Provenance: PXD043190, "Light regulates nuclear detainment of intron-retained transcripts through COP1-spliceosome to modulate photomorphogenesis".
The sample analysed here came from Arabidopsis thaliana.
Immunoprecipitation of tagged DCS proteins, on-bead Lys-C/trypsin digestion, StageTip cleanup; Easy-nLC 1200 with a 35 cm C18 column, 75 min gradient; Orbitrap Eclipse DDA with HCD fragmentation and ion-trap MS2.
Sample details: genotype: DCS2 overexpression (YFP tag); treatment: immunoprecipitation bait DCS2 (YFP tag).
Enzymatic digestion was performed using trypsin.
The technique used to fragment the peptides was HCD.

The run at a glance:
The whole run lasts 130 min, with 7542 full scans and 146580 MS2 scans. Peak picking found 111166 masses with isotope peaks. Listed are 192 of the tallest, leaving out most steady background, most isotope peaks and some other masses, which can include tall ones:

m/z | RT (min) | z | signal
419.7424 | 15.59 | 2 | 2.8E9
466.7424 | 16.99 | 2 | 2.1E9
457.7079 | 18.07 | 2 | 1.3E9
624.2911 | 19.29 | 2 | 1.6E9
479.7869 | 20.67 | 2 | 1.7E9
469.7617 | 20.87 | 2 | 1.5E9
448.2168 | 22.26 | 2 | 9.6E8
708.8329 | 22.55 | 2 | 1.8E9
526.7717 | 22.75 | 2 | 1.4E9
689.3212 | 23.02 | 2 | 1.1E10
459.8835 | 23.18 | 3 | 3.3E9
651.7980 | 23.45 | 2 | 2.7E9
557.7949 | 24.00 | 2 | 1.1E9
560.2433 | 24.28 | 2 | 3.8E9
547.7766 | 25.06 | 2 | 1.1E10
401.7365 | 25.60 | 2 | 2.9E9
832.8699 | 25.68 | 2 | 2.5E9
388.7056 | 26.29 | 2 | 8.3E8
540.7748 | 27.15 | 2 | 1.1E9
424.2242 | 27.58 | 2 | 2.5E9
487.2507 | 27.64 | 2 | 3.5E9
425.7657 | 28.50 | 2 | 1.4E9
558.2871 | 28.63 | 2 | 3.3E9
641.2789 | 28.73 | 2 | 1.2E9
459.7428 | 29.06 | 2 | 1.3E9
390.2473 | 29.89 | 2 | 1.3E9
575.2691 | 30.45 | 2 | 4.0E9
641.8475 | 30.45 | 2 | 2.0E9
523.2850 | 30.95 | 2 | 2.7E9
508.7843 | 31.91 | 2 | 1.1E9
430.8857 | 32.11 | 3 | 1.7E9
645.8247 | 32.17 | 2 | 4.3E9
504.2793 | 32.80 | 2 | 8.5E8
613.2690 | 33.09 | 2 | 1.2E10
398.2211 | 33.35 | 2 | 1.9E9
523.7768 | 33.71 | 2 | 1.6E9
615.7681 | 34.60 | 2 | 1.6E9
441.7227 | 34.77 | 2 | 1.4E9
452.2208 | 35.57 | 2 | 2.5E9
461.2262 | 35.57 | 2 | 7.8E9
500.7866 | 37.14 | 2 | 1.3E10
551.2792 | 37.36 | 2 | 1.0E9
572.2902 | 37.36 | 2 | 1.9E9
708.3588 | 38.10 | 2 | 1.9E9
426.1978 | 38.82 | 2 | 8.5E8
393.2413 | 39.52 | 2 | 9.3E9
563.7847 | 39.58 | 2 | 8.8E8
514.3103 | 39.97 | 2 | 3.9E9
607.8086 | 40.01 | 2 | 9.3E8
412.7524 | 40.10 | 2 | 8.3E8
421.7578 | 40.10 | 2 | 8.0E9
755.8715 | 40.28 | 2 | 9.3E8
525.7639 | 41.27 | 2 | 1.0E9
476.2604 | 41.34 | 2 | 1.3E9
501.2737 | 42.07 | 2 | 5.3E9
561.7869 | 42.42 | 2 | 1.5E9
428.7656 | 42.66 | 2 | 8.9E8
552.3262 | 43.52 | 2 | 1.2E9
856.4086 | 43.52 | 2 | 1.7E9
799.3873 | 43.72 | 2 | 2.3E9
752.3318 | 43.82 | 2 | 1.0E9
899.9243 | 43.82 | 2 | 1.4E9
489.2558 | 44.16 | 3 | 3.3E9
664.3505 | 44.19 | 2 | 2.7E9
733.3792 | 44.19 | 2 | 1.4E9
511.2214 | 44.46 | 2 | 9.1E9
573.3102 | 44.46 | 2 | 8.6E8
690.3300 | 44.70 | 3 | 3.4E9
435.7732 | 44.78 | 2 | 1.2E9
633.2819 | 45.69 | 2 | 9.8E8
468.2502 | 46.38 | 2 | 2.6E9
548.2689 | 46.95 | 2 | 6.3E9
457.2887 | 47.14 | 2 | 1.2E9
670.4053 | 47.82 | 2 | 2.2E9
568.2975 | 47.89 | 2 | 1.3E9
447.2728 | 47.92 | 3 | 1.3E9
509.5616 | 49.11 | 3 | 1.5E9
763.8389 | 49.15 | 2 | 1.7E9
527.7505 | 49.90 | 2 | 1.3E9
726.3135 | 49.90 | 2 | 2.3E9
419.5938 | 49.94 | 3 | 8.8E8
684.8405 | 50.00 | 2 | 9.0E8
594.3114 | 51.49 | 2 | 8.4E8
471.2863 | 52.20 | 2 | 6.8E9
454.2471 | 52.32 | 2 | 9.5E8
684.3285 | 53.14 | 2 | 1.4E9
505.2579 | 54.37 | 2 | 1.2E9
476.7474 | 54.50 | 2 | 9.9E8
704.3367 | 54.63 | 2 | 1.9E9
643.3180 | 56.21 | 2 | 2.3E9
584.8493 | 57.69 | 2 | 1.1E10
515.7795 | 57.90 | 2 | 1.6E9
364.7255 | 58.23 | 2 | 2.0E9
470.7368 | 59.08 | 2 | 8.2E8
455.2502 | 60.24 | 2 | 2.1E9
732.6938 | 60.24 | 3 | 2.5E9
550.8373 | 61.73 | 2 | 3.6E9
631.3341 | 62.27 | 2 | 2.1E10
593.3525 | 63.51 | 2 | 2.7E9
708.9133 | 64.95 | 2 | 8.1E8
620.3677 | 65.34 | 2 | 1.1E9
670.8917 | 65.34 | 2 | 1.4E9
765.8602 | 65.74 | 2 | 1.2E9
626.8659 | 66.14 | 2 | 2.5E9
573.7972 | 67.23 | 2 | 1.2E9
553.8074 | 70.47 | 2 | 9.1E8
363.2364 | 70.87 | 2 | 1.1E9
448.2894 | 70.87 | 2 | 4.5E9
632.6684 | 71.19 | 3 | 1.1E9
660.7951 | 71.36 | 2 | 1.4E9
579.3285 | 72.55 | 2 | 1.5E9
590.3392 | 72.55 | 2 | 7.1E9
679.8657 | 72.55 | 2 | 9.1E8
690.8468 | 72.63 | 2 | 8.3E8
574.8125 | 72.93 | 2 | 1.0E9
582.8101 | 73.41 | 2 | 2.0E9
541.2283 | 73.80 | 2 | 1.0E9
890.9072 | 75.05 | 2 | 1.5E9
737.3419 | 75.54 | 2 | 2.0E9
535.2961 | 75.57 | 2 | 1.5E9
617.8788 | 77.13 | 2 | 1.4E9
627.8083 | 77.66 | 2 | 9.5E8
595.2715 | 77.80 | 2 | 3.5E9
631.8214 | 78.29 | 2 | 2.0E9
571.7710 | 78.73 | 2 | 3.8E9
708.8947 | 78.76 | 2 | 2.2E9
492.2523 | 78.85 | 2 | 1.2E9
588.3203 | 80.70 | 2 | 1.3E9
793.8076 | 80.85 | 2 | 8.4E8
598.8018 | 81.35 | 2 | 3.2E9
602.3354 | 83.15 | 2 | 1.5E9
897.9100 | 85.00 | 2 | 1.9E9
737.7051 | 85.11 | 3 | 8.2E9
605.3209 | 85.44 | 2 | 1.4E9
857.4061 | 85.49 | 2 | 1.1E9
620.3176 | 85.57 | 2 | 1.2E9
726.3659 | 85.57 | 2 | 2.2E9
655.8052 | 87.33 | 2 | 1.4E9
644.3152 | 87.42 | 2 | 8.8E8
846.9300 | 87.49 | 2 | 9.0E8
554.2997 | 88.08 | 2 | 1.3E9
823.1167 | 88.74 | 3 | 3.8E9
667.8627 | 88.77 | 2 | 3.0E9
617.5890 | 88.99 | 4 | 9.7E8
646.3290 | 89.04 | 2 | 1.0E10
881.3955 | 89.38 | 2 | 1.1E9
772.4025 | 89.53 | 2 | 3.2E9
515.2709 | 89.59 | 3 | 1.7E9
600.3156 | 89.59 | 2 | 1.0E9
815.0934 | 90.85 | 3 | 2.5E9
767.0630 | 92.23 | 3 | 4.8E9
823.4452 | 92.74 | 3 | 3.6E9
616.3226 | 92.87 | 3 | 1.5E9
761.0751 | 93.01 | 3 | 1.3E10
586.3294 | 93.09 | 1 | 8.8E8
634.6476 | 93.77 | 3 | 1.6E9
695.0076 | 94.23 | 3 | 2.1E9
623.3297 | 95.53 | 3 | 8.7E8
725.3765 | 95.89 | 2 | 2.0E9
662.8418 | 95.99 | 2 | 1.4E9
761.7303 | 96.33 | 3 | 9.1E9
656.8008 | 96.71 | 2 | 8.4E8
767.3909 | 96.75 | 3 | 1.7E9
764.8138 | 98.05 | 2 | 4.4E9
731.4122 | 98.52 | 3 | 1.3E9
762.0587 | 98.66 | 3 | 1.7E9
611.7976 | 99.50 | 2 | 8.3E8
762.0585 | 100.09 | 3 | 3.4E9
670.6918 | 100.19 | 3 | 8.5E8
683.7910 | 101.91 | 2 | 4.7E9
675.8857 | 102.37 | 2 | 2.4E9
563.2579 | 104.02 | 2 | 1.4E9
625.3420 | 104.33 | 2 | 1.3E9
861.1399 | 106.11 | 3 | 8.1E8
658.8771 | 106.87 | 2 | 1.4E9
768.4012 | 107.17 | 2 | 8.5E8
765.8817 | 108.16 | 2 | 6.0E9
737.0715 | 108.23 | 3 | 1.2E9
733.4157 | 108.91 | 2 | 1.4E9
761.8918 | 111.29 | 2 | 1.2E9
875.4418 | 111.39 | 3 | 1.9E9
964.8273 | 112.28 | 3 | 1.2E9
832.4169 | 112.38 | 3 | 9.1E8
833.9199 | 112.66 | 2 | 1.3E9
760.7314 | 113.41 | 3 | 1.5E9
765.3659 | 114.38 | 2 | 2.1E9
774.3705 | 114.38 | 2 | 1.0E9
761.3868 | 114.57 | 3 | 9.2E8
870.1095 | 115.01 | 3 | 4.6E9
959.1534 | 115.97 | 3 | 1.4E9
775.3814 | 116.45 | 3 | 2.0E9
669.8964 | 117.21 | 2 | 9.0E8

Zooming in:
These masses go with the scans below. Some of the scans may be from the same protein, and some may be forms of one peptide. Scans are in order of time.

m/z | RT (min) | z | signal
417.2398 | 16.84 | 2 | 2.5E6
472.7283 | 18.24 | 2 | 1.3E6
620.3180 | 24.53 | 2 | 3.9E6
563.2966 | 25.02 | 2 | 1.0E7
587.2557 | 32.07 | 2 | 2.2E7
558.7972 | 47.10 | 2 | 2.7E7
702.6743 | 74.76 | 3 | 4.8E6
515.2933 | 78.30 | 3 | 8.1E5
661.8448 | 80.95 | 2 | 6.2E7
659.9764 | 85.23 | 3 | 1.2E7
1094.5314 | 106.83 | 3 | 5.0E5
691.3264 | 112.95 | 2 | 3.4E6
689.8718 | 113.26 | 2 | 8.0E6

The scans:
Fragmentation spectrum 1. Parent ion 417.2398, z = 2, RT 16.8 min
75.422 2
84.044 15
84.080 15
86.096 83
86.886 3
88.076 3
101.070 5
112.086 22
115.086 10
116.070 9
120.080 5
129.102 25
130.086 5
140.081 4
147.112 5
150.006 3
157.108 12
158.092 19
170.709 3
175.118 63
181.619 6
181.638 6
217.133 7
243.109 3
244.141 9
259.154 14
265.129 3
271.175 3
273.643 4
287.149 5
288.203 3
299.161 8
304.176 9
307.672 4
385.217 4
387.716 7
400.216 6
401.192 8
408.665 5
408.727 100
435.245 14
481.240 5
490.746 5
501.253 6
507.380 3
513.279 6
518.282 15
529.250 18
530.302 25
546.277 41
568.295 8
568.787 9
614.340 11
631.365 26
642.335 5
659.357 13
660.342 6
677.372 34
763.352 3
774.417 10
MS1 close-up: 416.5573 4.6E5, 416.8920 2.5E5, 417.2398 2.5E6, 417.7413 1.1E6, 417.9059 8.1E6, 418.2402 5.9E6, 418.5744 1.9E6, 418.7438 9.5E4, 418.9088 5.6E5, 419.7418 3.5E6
Labelled peaks:
Q-NH3 immonium	84.044
L/I immonium	86.096
Q immonium	101.070
R-NH3 immonium	112.086
F immonium	120.080
y1-H2O	157.108
y1-NH3	158.092
y1	175.118
int(GGQ)	243.109
b5-NH3++	265.129
y2-NH3	271.175
b5++	273.643
b2-NH3	287.149
y2	288.203
b2	304.176
b4-NH3	401.192
prec-NH3++	408.727
y5-NH3	513.279
a5	518.282
b5-NH3	529.250
y5	530.302
b5	546.277
a6	631.365
b6-NH3	642.335
b6	659.357
y6-NH3	660.342
y6	677.372
Best candidate: RFGGQIR
Match probability: 85%
From: 3-oxoacyl-[acyl-carrier-protein] synthase I, chloroplastic (KAS1, P52410)

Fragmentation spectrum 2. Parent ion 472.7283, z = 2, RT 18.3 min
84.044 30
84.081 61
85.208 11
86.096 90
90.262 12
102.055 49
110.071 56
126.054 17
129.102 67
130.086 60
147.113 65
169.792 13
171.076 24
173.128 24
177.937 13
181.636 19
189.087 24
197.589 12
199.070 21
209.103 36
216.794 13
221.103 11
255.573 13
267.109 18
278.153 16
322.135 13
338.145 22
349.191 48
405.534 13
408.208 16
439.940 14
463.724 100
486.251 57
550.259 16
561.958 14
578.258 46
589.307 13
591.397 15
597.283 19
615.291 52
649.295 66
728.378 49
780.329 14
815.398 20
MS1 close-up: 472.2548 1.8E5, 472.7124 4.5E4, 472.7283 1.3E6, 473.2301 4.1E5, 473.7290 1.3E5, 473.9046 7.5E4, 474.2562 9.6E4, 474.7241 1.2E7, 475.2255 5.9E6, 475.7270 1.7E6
Labelled peaks:
E-H2O immonium	84.044
K-NH3 immonium	84.081
L/I immonium	86.096
a1	102.055
H immonium	110.071
y1-H2O	129.102
y1-NH3	130.086
y1	147.113
a2	189.087
b2-H2O	199.070
int(HA)	209.103
int(EH)	267.109
y2	278.153
int(EHA)	338.145
y3	349.191
y7++	408.208
prec-H2O++	463.724
y4	486.251
b5-H2O	578.258
y5-H2O	597.283
y5	615.291
b6-H2O	649.295
y6	728.378
b7-H2O	780.329
y7	815.398
Best candidate: ESLEHAMK
Match probability: 99%
From: 3-oxoacyl-[acyl-carrier-protein] synthase I, chloroplastic (KAS1, P52410)

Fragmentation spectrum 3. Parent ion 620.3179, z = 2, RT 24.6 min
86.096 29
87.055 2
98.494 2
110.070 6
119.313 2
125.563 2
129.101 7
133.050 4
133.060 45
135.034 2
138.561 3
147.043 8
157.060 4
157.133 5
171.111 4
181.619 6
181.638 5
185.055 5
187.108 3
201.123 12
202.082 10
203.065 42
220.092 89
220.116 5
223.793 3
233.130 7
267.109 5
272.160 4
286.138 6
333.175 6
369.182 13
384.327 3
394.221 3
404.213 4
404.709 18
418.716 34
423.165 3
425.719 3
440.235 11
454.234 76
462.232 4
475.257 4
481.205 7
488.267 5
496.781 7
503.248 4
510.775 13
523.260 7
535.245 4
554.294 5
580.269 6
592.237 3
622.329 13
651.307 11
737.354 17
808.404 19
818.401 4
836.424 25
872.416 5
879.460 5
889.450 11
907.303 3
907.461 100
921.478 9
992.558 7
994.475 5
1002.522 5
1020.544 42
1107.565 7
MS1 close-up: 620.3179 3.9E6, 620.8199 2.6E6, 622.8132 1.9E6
Labelled peaks:
L/I immonium	86.096
N immonium	87.055
H immonium	110.070
y1	133.060
int(VA)	171.111
int(IS)	201.123
y2-H2O	202.082
y2-NH3	203.065
y2	220.092
int(HE)	267.109
int(AIS)	272.160
int(DVA)	286.138
y3	333.175
b6++	369.182
b3	394.221
y4	404.213
b7++	418.716
b8++	454.234
int(HEVD)	481.205
b9++	510.775
b4	523.260
b10++	554.294
b5	622.329
b6	737.354
b7	836.424
a8	879.460
b8-H2O	889.450
b8	907.461
b9	1020.544
Best candidate: KQHEVDVAISN
Match probability: 99%
From: 3-oxoacyl-[acyl-carrier-protein] synthase I, chloroplastic (KAS1, P52410)

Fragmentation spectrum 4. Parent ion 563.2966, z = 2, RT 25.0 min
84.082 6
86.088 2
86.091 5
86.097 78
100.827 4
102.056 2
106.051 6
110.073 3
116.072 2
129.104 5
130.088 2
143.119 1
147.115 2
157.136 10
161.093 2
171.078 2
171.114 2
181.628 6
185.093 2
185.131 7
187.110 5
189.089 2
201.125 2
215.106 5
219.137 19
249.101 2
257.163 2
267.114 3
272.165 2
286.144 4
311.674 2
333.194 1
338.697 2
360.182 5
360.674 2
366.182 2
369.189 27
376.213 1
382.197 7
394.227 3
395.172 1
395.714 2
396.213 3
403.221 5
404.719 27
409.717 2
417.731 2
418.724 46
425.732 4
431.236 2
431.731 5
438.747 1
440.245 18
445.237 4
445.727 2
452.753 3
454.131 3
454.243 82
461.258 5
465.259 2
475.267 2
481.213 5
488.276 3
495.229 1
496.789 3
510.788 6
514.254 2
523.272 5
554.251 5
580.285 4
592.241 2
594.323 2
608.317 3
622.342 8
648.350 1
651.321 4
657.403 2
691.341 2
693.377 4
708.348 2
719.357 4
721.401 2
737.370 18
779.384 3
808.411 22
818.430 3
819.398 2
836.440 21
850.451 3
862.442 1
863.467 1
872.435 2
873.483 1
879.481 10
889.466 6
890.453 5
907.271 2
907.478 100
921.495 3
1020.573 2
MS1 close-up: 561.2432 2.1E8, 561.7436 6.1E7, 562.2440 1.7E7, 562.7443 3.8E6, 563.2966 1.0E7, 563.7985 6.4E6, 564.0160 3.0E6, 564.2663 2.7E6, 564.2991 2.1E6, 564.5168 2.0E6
Compared with scan 3, this peptide measures about 114.04 Da lighter. The peaks in common include scan 3's b5, b6, b6++, b7, b7++, b8, b8++ and b9++. Moved by the same mass: scan 3's y2 to 106.051 (y1 here), y3 to 219.137 (y2 here).
Labelled peaks:
K-NH3 immonium	84.082
L/I immonium	86.097
E immonium	102.056
y1	106.051
H immonium	110.073
int(VA-CO)	143.119
int(AI-CO)	157.136
int(VA)	171.114
int(AI)	185.131
int(VD-CO)	187.110
y2-H2O	201.125
int(VD)	215.106
y2	219.137
int(HE-H2O)	249.101
b2	257.163
int(HE)	267.114
y3-H2O	272.165
int(DVA)	286.144
b5++	311.674
b6-H2O++	360.182
b6-NH3++	360.674
int(HEV)	366.182
b6++	369.189
b3-H2O	376.213
b3	394.227
int(QHE)	395.172
b7-H2O++	409.717
b7++	418.724
b8-H2O++	445.237
b8-NH3++	445.727
b8++	454.243
int(HEVD)	481.213
b9++	510.788
b4	523.272
b5	622.342
b6-H2O	719.357
b6	737.370
b7-H2O	818.430
b7	836.440
a8	879.481
b8-H2O	889.466
b8-NH3	890.453
b8	907.478
b9	1020.573
Best candidate: KQHEVDVAIS
Match probability: 99%
From: 3-oxoacyl-[acyl-carrier-protein] synthase I, chloroplastic (KAS1, P52410)

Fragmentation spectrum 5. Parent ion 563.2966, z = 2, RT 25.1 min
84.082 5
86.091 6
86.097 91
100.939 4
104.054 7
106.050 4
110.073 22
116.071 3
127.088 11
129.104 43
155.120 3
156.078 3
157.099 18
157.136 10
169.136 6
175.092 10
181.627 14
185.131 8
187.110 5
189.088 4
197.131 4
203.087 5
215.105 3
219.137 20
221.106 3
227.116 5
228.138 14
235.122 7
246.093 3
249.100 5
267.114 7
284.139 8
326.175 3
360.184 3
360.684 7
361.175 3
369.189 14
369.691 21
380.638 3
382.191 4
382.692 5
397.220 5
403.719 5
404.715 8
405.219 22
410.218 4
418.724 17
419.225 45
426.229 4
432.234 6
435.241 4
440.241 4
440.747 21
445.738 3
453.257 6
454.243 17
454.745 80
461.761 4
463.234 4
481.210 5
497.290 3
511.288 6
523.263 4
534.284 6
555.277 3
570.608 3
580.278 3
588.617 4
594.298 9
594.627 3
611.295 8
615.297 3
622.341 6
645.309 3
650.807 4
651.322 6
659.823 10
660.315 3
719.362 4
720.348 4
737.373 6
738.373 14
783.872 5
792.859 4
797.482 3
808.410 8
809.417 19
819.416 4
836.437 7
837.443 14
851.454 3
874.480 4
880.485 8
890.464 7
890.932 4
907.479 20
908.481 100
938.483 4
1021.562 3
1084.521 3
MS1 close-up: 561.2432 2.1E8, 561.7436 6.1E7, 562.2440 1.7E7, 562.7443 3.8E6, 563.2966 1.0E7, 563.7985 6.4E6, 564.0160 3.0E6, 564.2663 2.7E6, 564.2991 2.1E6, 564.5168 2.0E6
The same precursor as scan 4 and at about the same time. The peaks in common include that scan's b6, b6++, b7, b7++, b8, b8++, y1 and y2.
Labelled peaks:
K-NH3 immonium	84.082
L/I immonium	86.097
y1	106.050
H immonium	110.073
y2	219.137
b6-H2O++	360.184
b6++	369.189
b7++	418.724
b8++	454.243
int(HEVD)	481.210
b5	622.341
b6-H2O	719.362
b6-NH3	720.348
b6	737.373
b7-NH3	819.416
b7	836.437
b8	907.479
Best candidate: KQHEVDVAIS
Match probability: 85%
From: 3-oxoacyl-[acyl-carrier-protein] synthase I, chloroplastic (KAS1, P52410)

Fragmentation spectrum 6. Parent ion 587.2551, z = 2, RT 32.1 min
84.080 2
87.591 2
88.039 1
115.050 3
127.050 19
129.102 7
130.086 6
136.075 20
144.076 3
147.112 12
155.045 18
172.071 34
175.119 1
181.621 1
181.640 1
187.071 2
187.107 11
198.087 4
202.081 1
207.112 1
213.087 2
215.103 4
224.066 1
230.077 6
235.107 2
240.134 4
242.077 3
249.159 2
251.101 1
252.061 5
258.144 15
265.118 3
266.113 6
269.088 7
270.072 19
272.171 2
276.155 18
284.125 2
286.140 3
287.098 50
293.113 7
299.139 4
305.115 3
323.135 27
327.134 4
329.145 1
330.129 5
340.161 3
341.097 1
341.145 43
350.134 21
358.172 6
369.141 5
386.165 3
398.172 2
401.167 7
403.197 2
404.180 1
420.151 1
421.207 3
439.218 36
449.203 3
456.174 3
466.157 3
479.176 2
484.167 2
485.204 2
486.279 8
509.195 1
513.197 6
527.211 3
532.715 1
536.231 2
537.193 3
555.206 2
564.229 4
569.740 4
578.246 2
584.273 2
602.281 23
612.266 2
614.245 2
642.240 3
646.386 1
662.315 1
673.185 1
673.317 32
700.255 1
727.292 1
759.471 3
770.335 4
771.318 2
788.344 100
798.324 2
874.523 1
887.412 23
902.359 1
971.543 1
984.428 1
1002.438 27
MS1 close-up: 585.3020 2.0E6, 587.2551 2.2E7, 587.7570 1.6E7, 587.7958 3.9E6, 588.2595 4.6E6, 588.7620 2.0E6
Labelled peaks:
K-NH3 immonium	84.080
D immonium	88.039
y1-H2O	129.102
y1-NH3	130.086
Y immonium	136.075
a2	144.076
y1	147.112
b2-NH3	155.045
b2	172.071
int(DA)	187.071
int(DV-CO)	187.107
int(ND-CO)	202.081
int(AY-CO)	207.112
int(DV)	215.103
int(ND)	230.077
int(AY)	235.107
y2-H2O	258.144
int(YE-CO)	265.118
b3-H2O	269.088
b3-NH3	270.072
y2	276.155
int(VDA)	286.140
b3	287.098
int(YE)	293.113
int(YY-CO)	299.139
int(YY)	327.134
int(NDV)	329.145
int(DVD)	330.129
int(DAY)	350.134
a4	358.172
b4-NH3	369.141
b4	386.165
int(AYY)	398.172
int(DVDA)	401.167
y3-H2O	421.207
y3	439.218
int(VDAY)	449.203
int(YYE)	456.174
b5-NH3	484.167
int(DAYY)	513.197
int(AYYE)	527.211
b6-NH3	555.206
prec-H2O++	578.246
y4-H2O	584.273
y4	602.281
y5	673.317
y6-H2O	770.335
y6-NH3	771.318
y6	788.344
y7	887.412
y8-H2O	984.428
y8	1002.438
Best candidate: GNDVDAYYEK
Match probability: 99%
From: 3-oxoacyl-[acyl-carrier-protein] synthase I, chloroplastic (KAS1, P52410)

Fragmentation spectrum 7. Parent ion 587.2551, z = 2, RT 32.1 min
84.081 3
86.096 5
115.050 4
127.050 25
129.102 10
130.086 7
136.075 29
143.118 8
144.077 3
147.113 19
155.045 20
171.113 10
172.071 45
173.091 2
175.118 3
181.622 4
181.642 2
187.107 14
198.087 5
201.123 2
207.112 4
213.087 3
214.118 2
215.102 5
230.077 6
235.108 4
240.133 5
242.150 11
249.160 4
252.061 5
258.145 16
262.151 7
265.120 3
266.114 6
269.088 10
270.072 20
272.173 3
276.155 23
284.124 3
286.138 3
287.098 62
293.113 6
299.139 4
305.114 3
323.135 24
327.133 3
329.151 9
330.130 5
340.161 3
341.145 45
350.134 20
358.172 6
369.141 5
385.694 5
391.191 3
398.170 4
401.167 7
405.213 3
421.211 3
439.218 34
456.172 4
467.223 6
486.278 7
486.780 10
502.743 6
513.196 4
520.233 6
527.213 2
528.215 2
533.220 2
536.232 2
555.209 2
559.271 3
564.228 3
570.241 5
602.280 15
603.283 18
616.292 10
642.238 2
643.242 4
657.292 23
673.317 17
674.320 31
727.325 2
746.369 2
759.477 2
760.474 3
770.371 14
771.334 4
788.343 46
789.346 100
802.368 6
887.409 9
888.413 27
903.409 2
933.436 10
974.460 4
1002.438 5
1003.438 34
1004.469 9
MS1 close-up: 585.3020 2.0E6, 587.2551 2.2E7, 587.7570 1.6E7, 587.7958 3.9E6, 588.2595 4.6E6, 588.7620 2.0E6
Same precursor as scan 6 and at about the same time. Recurring here: that scan's y1, y2, y3, y4, y5, y6, y7 and y8.
Labelled peaks:
K-NH3 immonium	84.081
y1-H2O	129.102
y1-NH3	130.086
Y immonium	136.075
a2	144.077
y1	147.113
b2-NH3	155.045
b2	172.071
y2-H2O	258.145
b3-H2O	269.088
b3-NH3	270.072
y2	276.155
int(VDA)	286.138
b3	287.098
int(DVD)	330.130
int(DAY)	350.134
b4-NH3	369.141
int(AYY)	398.170
int(DVDA)	401.167
y3-H2O	421.211
y3	439.218
int(DAYY)	513.196
int(AYYE)	527.213
b6-NH3	555.209
y4	602.280
y5	673.317
y6	788.343
y7	887.409
y8	1002.438
Best candidate: GNDVDAYYEK
Match probability: 99%
From: 3-oxoacyl-[acyl-carrier-protein] synthase I, chloroplastic (KAS1, P52410)

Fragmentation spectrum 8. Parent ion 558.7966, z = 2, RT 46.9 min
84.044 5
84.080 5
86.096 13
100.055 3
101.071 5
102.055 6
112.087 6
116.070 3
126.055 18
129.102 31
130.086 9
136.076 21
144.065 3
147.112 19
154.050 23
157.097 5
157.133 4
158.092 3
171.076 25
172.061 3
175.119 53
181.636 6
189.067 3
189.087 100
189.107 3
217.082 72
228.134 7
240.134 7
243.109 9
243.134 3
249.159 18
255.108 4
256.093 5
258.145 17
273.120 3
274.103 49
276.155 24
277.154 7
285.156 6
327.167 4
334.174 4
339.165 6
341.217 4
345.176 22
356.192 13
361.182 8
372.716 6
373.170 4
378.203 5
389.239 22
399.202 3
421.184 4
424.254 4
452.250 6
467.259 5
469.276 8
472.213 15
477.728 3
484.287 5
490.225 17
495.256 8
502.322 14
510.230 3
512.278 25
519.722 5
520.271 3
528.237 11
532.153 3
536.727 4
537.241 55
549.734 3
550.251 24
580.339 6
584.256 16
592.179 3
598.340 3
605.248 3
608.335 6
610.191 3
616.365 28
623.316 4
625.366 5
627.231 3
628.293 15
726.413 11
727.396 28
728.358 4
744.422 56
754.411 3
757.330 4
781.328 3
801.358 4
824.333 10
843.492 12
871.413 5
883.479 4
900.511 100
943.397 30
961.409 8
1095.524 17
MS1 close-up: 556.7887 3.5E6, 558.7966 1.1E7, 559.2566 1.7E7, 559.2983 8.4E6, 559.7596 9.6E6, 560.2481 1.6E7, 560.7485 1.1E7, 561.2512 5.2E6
Labelled peaks:
E-H2O immonium	84.044
K-NH3 immonium	84.080
L/I immonium	86.096
Q immonium	101.071
E immonium	102.055
y1-H2O	129.102
y1-NH3	130.086
y1	147.112
int(GV)	157.097
a2	189.087
b2	217.082
int(VQ)	228.134
int(QN)	243.109
int(IE)	243.134
b3-H2O	256.093
y2-H2O	258.145
b3	274.103
y2	276.155
int(GVQ)	285.156
int(NLI)	341.217
a4	345.176
int(QNL)	356.192
y6++	372.716
b4	373.170
y3	389.239
int(QNLI)	469.276
y4	502.322
y5	616.365
y6-H2O	726.413
y6-NH3	727.396
b7	728.358
y6	744.422
y7	843.492
y8-NH3	883.479
y8	900.511
Best candidate: SEGVQNLIEK
Match probability: 99%
From: 3-oxoacyl-[acyl-carrier-protein] synthase I, chloroplastic (KAS1, P52410)

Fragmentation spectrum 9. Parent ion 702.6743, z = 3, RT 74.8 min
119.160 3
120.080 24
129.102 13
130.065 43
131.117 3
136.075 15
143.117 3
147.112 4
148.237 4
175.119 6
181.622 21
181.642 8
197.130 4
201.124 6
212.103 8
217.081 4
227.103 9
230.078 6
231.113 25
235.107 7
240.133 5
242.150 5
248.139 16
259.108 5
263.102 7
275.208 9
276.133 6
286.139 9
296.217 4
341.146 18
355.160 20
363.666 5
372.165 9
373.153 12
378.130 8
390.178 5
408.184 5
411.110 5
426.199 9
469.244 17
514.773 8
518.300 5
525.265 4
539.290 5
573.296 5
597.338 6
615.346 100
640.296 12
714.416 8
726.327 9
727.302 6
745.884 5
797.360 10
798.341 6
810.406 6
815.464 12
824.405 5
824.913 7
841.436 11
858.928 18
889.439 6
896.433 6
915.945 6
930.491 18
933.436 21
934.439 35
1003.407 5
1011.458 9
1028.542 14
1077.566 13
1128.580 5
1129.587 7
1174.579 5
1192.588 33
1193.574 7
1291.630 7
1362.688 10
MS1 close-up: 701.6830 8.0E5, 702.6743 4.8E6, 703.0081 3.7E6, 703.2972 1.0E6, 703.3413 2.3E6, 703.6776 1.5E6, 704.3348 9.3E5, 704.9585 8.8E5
Labelled peaks:
F immonium	120.080
y1-H2O	129.102
y1	147.112
int(VP)	197.130
int(TV)	201.124
int(NP)	212.103
int(DT)	217.081
int(PE)	227.103
int(DF-CO)	235.107
a2	248.139
b2-NH3	259.108
int(DF)	263.102
y2	275.208
b2	276.133
int(AVD)	286.139
int(NPE)	341.146
int(PEQ)	355.160
b3-H2O	372.165
b3-NH3	373.153
int(DFD)	378.130
b3	390.178
int(PEQA)	426.199
int(PNEK)	469.244
y4	518.300
int(PEQAV)	525.265
y9++	539.290
y5-H2O	597.338
y5	615.346
int(PEQAVD)	640.296
y6	714.416
b6-H2O	726.327
b6-NH3	727.302
y13++	745.884
b7-H2O	797.360
b7-NH3	798.341
y14++	810.406
y7	815.464
y15++	858.928
b8-H2O	896.433
y16++	915.945
y8	930.491
b9-H2O	1011.458
y9	1077.566
y10-H2O	1174.579
y10	1192.588
y11	1291.630
y12	1362.688
Best candidate: QFNPEQAVDFDTVPNEKK
Match probability: 99%
From: 3-oxoacyl-[acyl-carrier-protein] synthase I, chloroplastic (KAS1, P52410)

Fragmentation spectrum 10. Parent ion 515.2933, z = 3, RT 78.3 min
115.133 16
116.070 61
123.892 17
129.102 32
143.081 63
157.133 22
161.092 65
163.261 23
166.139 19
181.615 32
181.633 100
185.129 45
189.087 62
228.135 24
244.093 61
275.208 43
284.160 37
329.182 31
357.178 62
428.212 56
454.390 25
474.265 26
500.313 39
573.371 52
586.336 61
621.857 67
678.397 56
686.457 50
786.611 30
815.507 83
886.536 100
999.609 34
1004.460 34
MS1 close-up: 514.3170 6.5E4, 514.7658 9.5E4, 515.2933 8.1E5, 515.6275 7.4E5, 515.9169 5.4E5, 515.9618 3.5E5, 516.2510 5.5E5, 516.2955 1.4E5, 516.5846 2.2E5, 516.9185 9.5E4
Labelled peaks:
y1-H2O	129.102
int(LA-CO)	157.133
a2	161.092
int(LA)	185.129
b2	189.087
int(IN)	228.135
int(AGD)	244.093
y2	275.208
b3-H2O	284.160
int(EIN)	357.178
int(AEIN)	428.212
y9++	500.313
y5	573.371
y11++	586.336
y12++	621.857
y13++	678.397
y6	686.457
y7	815.507
y8	886.536
y9	999.609
Best candidate: STLAGDLAEINAIKK
Match probability: 99%
From: 3-oxoacyl-[acyl-carrier-protein] synthase I, chloroplastic (KAS1, P52410)

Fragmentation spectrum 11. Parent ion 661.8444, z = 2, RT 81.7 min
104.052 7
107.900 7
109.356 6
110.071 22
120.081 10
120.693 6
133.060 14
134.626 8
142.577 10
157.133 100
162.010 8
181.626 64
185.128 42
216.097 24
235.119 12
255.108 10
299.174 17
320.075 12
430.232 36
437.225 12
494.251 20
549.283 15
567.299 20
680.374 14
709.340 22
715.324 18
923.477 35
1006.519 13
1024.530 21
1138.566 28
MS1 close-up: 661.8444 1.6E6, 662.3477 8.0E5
Labelled peaks:
H immonium	110.071
y1	133.060
a2	157.133
b2	185.128
int(NT)	216.097
int(HP)	235.119
b3	299.174
y4	430.232
int(GWLH)	494.251
y5-H2O	549.283
y5	567.299
y6	680.374
y8	923.477
y9-H2O	1006.519
y9	1024.530
y10	1138.566
Best candidate: AINTGWLHPSIN
Match probability: 99%
From: 3-oxoacyl-[acyl-carrier-protein] synthase I, chloroplastic (KAS1, P52410)

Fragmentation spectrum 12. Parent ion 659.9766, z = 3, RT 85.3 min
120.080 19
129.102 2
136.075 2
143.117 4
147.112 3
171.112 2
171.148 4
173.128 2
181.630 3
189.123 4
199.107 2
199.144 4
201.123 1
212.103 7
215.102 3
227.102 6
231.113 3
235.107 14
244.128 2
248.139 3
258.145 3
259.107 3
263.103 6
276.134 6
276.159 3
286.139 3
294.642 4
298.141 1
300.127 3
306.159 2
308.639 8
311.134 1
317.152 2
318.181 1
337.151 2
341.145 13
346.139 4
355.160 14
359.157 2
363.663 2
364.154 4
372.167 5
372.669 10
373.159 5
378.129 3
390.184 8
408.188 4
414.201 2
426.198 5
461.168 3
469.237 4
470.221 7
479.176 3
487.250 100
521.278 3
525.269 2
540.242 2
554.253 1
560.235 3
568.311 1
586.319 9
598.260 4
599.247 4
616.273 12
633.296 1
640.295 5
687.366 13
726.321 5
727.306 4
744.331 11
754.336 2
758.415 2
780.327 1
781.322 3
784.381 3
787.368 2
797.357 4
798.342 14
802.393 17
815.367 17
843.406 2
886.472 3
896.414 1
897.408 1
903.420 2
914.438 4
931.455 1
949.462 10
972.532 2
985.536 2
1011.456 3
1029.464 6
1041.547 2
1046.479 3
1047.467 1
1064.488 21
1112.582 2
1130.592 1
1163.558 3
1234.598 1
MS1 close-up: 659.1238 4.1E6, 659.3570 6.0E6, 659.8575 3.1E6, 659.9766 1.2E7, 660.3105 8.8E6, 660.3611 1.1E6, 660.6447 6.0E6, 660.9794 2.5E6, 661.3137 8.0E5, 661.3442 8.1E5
Against scan 9, this peptide measures about 128.09 Da lighter. Recurring here: scan 9's b2 and y1. Shifted by that mass: that scan's y5 to 487.250 (y4 here), y6 to 586.319 (y5 here), y7 to 687.366 (y6 here), y8 to 802.393 (y7 here), y9 to 949.462 (y8 here).
Labelled peaks:
F immonium	120.080
y1-H2O	129.102
int(AV-CO)	143.117
y1	147.112
int(AV)	171.112
int(TV-CO)	173.128
int(PE-CO)	199.107
int(TV)	201.123
int(NP)	212.103
int(VD)	215.102
int(PE)	227.102
int(DF-CO)	235.107
y4++	244.128
a2	248.139
y2-H2O	258.145
b2-NH3	259.107
int(DF)	263.103
b2	276.134
y2	276.159
int(AVD)	286.139
int(PEQ-H2O)	337.151
int(NPE)	341.145
int(PEQ)	355.160
b3-H2O	372.167
int(DFD)	378.129
int(QAVD)	414.201
int(PEQA)	426.198
y4-H2O	469.237
y4-NH3	470.221
int(DFDT)	479.176
y4	487.250
int(PEQAV)	525.269
y5-H2O	568.311
y5	586.319
b5-H2O	598.260
b5-NH3	599.247
b5	616.273
int(PEQAVD)	640.295
y6	687.366
b6-H2O	726.321
b6-NH3	727.306
b6	744.331
y7-H2O	784.381
a7	787.368
b7-H2O	797.357
b7-NH3	798.342
y7	802.393
b7	815.367
b8-NH3	897.408
b8	914.438
y8-H2O	931.455
y8	949.462
b9-H2O	1011.456
b9	1029.464
y9-H2O	1046.479
y9-NH3	1047.467
y9	1064.488
y10	1163.558
y11	1234.598
Best candidate: QFNPEQAVDFDTVPNEK
Match probability: 99%
From: 3-oxoacyl-[acyl-carrier-protein] synthase I, chloroplastic (KAS1, P52410)

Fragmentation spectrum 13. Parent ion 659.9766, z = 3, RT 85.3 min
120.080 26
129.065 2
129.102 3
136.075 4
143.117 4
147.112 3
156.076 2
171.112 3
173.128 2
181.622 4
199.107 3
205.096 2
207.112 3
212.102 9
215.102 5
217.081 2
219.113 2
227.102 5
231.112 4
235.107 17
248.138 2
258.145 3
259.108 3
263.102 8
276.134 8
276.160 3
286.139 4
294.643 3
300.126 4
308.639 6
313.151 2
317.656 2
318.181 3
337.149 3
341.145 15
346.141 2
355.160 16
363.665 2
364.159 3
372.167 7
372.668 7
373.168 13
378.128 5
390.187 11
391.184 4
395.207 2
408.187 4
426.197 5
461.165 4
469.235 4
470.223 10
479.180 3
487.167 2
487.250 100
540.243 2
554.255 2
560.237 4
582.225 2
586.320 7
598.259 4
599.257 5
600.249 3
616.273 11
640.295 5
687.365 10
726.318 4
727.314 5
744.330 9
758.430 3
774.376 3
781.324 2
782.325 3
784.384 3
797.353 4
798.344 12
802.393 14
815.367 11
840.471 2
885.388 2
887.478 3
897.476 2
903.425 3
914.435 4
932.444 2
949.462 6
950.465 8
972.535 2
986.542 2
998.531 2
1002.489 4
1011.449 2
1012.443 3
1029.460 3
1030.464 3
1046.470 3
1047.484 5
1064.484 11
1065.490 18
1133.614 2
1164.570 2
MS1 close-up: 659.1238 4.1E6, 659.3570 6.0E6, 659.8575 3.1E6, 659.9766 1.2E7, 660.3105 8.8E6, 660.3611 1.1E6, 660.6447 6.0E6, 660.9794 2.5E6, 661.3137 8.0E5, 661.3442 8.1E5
The same precursor as scan 12 and at about the same time. Shared peaks include scan 12's b9, y1, y4, y5, y6, y7, y8 and y9.
Labelled peaks:
F immonium	120.080
y1-H2O	129.102
int(AV-CO)	143.117
y1	147.112
int(AV)	171.112
int(PE-CO)	199.107
int(NP)	212.102
int(VD)	215.102
int(DT)	217.081
int(PE)	227.102
int(DF-CO)	235.107
a2	248.138
y2-H2O	258.145
b2-NH3	259.108
int(DF)	263.102
b2	276.134
int(AVD)	286.139
int(PEQ-H2O)	337.149
int(NPE)	341.145
int(PEQ)	355.160
b3-H2O	372.167
y3-NH3	373.168
int(DFD)	378.128
int(PEQA)	426.197
y4-H2O	469.235
y4-NH3	470.223
int(DFDT)	479.180
y4	487.250
y5	586.320
b5-H2O	598.259
b5	616.273
int(PEQAVD)	640.295
y6	687.365
b6-H2O	726.318
b6	744.330
y7-H2O	784.384
b7-H2O	797.353
b7-NH3	798.344
y7	802.393
b7	815.367
b8	914.435
y8	949.462
b9-H2O	1011.449
b9-NH3	1012.443
b9	1029.460
b9 M+1	1030.464
y9-H2O	1046.470
y9	1064.484
Best candidate: QFNPEQAVDFDTVPNEK
Match probability: 99%
From: 3-oxoacyl-[acyl-carrier-protein] synthase I, chloroplastic (KAS1, P52410)

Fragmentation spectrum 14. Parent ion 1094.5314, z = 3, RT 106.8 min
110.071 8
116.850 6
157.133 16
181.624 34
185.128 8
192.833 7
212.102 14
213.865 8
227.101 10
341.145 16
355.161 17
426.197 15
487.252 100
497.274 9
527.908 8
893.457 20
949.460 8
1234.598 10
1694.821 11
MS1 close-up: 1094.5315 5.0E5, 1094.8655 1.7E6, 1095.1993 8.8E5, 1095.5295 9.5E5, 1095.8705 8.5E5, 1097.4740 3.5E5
Compared with scan 12, this peptide measures about 1303.66 Da heavier. Shared peaks include that scan's y4, y8 and y11.
Labelled peaks:
H immonium	110.071
a2	157.133
b2	185.128
int(NP)	212.102
int(PE)	227.101
int(NPE)	341.145
int(PEQ)	355.161
int(PEQA)	426.197
y4	487.252
b8	893.457
y8	949.460
y11	1234.598
Best candidate: AINTGWLHPSINQFNPEQAVDFDTVPNEK
Match probability: 60%
From: 3-oxoacyl-[acyl-carrier-protein] synthase I, chloroplastic (KAS1, P52410), if the peptide is right

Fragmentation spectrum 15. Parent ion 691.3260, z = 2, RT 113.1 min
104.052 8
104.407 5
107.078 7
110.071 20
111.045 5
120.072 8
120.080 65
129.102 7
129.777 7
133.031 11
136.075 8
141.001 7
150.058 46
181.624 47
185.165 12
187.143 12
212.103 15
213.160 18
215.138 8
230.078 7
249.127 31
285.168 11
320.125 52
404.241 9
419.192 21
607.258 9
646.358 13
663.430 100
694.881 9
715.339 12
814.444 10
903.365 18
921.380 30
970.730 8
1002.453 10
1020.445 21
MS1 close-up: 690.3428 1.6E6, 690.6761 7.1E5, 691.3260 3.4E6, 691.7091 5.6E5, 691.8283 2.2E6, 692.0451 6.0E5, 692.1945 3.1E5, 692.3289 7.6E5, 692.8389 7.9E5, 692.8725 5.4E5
Labelled peaks:
M immonium	104.052
F immonium	120.080
y1	150.058
int(VL-CO)	185.165
int(VL)	213.160
y2	249.127
b3	320.125
b4	419.192
b6	607.258
y7	646.358
b10-H2O	903.365
b10	921.380
b11	1020.445
Best candidate: DGFVMGEGAGVLVM
Match probability: 99%
From: 3-oxoacyl-[acyl-carrier-protein] synthase I, chloroplastic (KAS1, P52410)

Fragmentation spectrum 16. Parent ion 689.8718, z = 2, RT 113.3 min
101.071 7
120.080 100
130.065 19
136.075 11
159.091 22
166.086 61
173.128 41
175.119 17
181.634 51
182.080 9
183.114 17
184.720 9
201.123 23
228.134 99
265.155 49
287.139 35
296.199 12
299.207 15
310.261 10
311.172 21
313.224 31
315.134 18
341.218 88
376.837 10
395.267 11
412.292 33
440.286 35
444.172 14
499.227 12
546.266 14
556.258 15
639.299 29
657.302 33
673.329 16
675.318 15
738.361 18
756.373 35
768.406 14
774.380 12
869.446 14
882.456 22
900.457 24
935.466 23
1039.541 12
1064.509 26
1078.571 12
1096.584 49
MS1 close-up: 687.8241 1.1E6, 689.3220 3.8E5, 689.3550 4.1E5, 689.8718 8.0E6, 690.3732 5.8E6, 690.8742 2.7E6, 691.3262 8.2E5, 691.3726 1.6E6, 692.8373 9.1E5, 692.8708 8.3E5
Labelled peaks:
a2	101.071
F immonium	120.080
y1	166.086
int(TV-CO)	173.128
int(TV-H2O)	183.114
int(TV)	201.123
b3	228.134
y2	265.155
a4	313.224
b4	341.218
a5	412.292
b5	440.286
b9-H2O	768.406
b11	900.457
b13-H2O	1096.584
Best candidate: AGVLVGTGMGGLTVF
Match probability: 99%
From: 3-oxoacyl-[acyl-carrier-protein] synthase I, chloroplastic (KAS1, P52410)

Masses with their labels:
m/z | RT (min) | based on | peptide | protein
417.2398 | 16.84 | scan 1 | RFGGQIR | KAS1
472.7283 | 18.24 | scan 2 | ESLEHAMK | KAS1
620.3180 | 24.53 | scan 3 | KQHEVDVAISN | KAS1
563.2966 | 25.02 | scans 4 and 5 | KQHEVDVAIS | KAS1
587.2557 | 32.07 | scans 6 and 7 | GNDVDAYYEK | KAS1
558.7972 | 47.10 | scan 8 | SEGVQNLIEK | KAS1
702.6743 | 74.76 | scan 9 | QFNPEQAVDFDTVPNEKK | KAS1
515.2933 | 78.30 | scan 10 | STLAGDLAEINAIKK | KAS1
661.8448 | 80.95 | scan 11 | AINTGWLHPSIN | KAS1
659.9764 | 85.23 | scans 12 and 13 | QFNPEQAVDFDTVPNEK | KAS1
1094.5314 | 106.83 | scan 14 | AINTGWLHPSINQFNPEQAVDFDTVPNEK (uncertain) | KAS1, if the peptide is right
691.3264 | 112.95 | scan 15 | DGFVMGEGAGVLVM | KAS1
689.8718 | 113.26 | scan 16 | AGVLVGTGMGGLTVF | KAS1

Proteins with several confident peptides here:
- Scans 1, 2, 3, 4, 5, 6, 7, 8, 9, 10, 11, 12, 13, 15 and 16: 12 peptides of 3-oxoacyl-[acyl-carrier-protein] synthase I, chloroplastic (KAS1, P52410). These scans cover residues 75-84, 106-112, 161-185, 288-309, 367-381 and 416-455 of its 473 residues. Scan 14 may belong here too.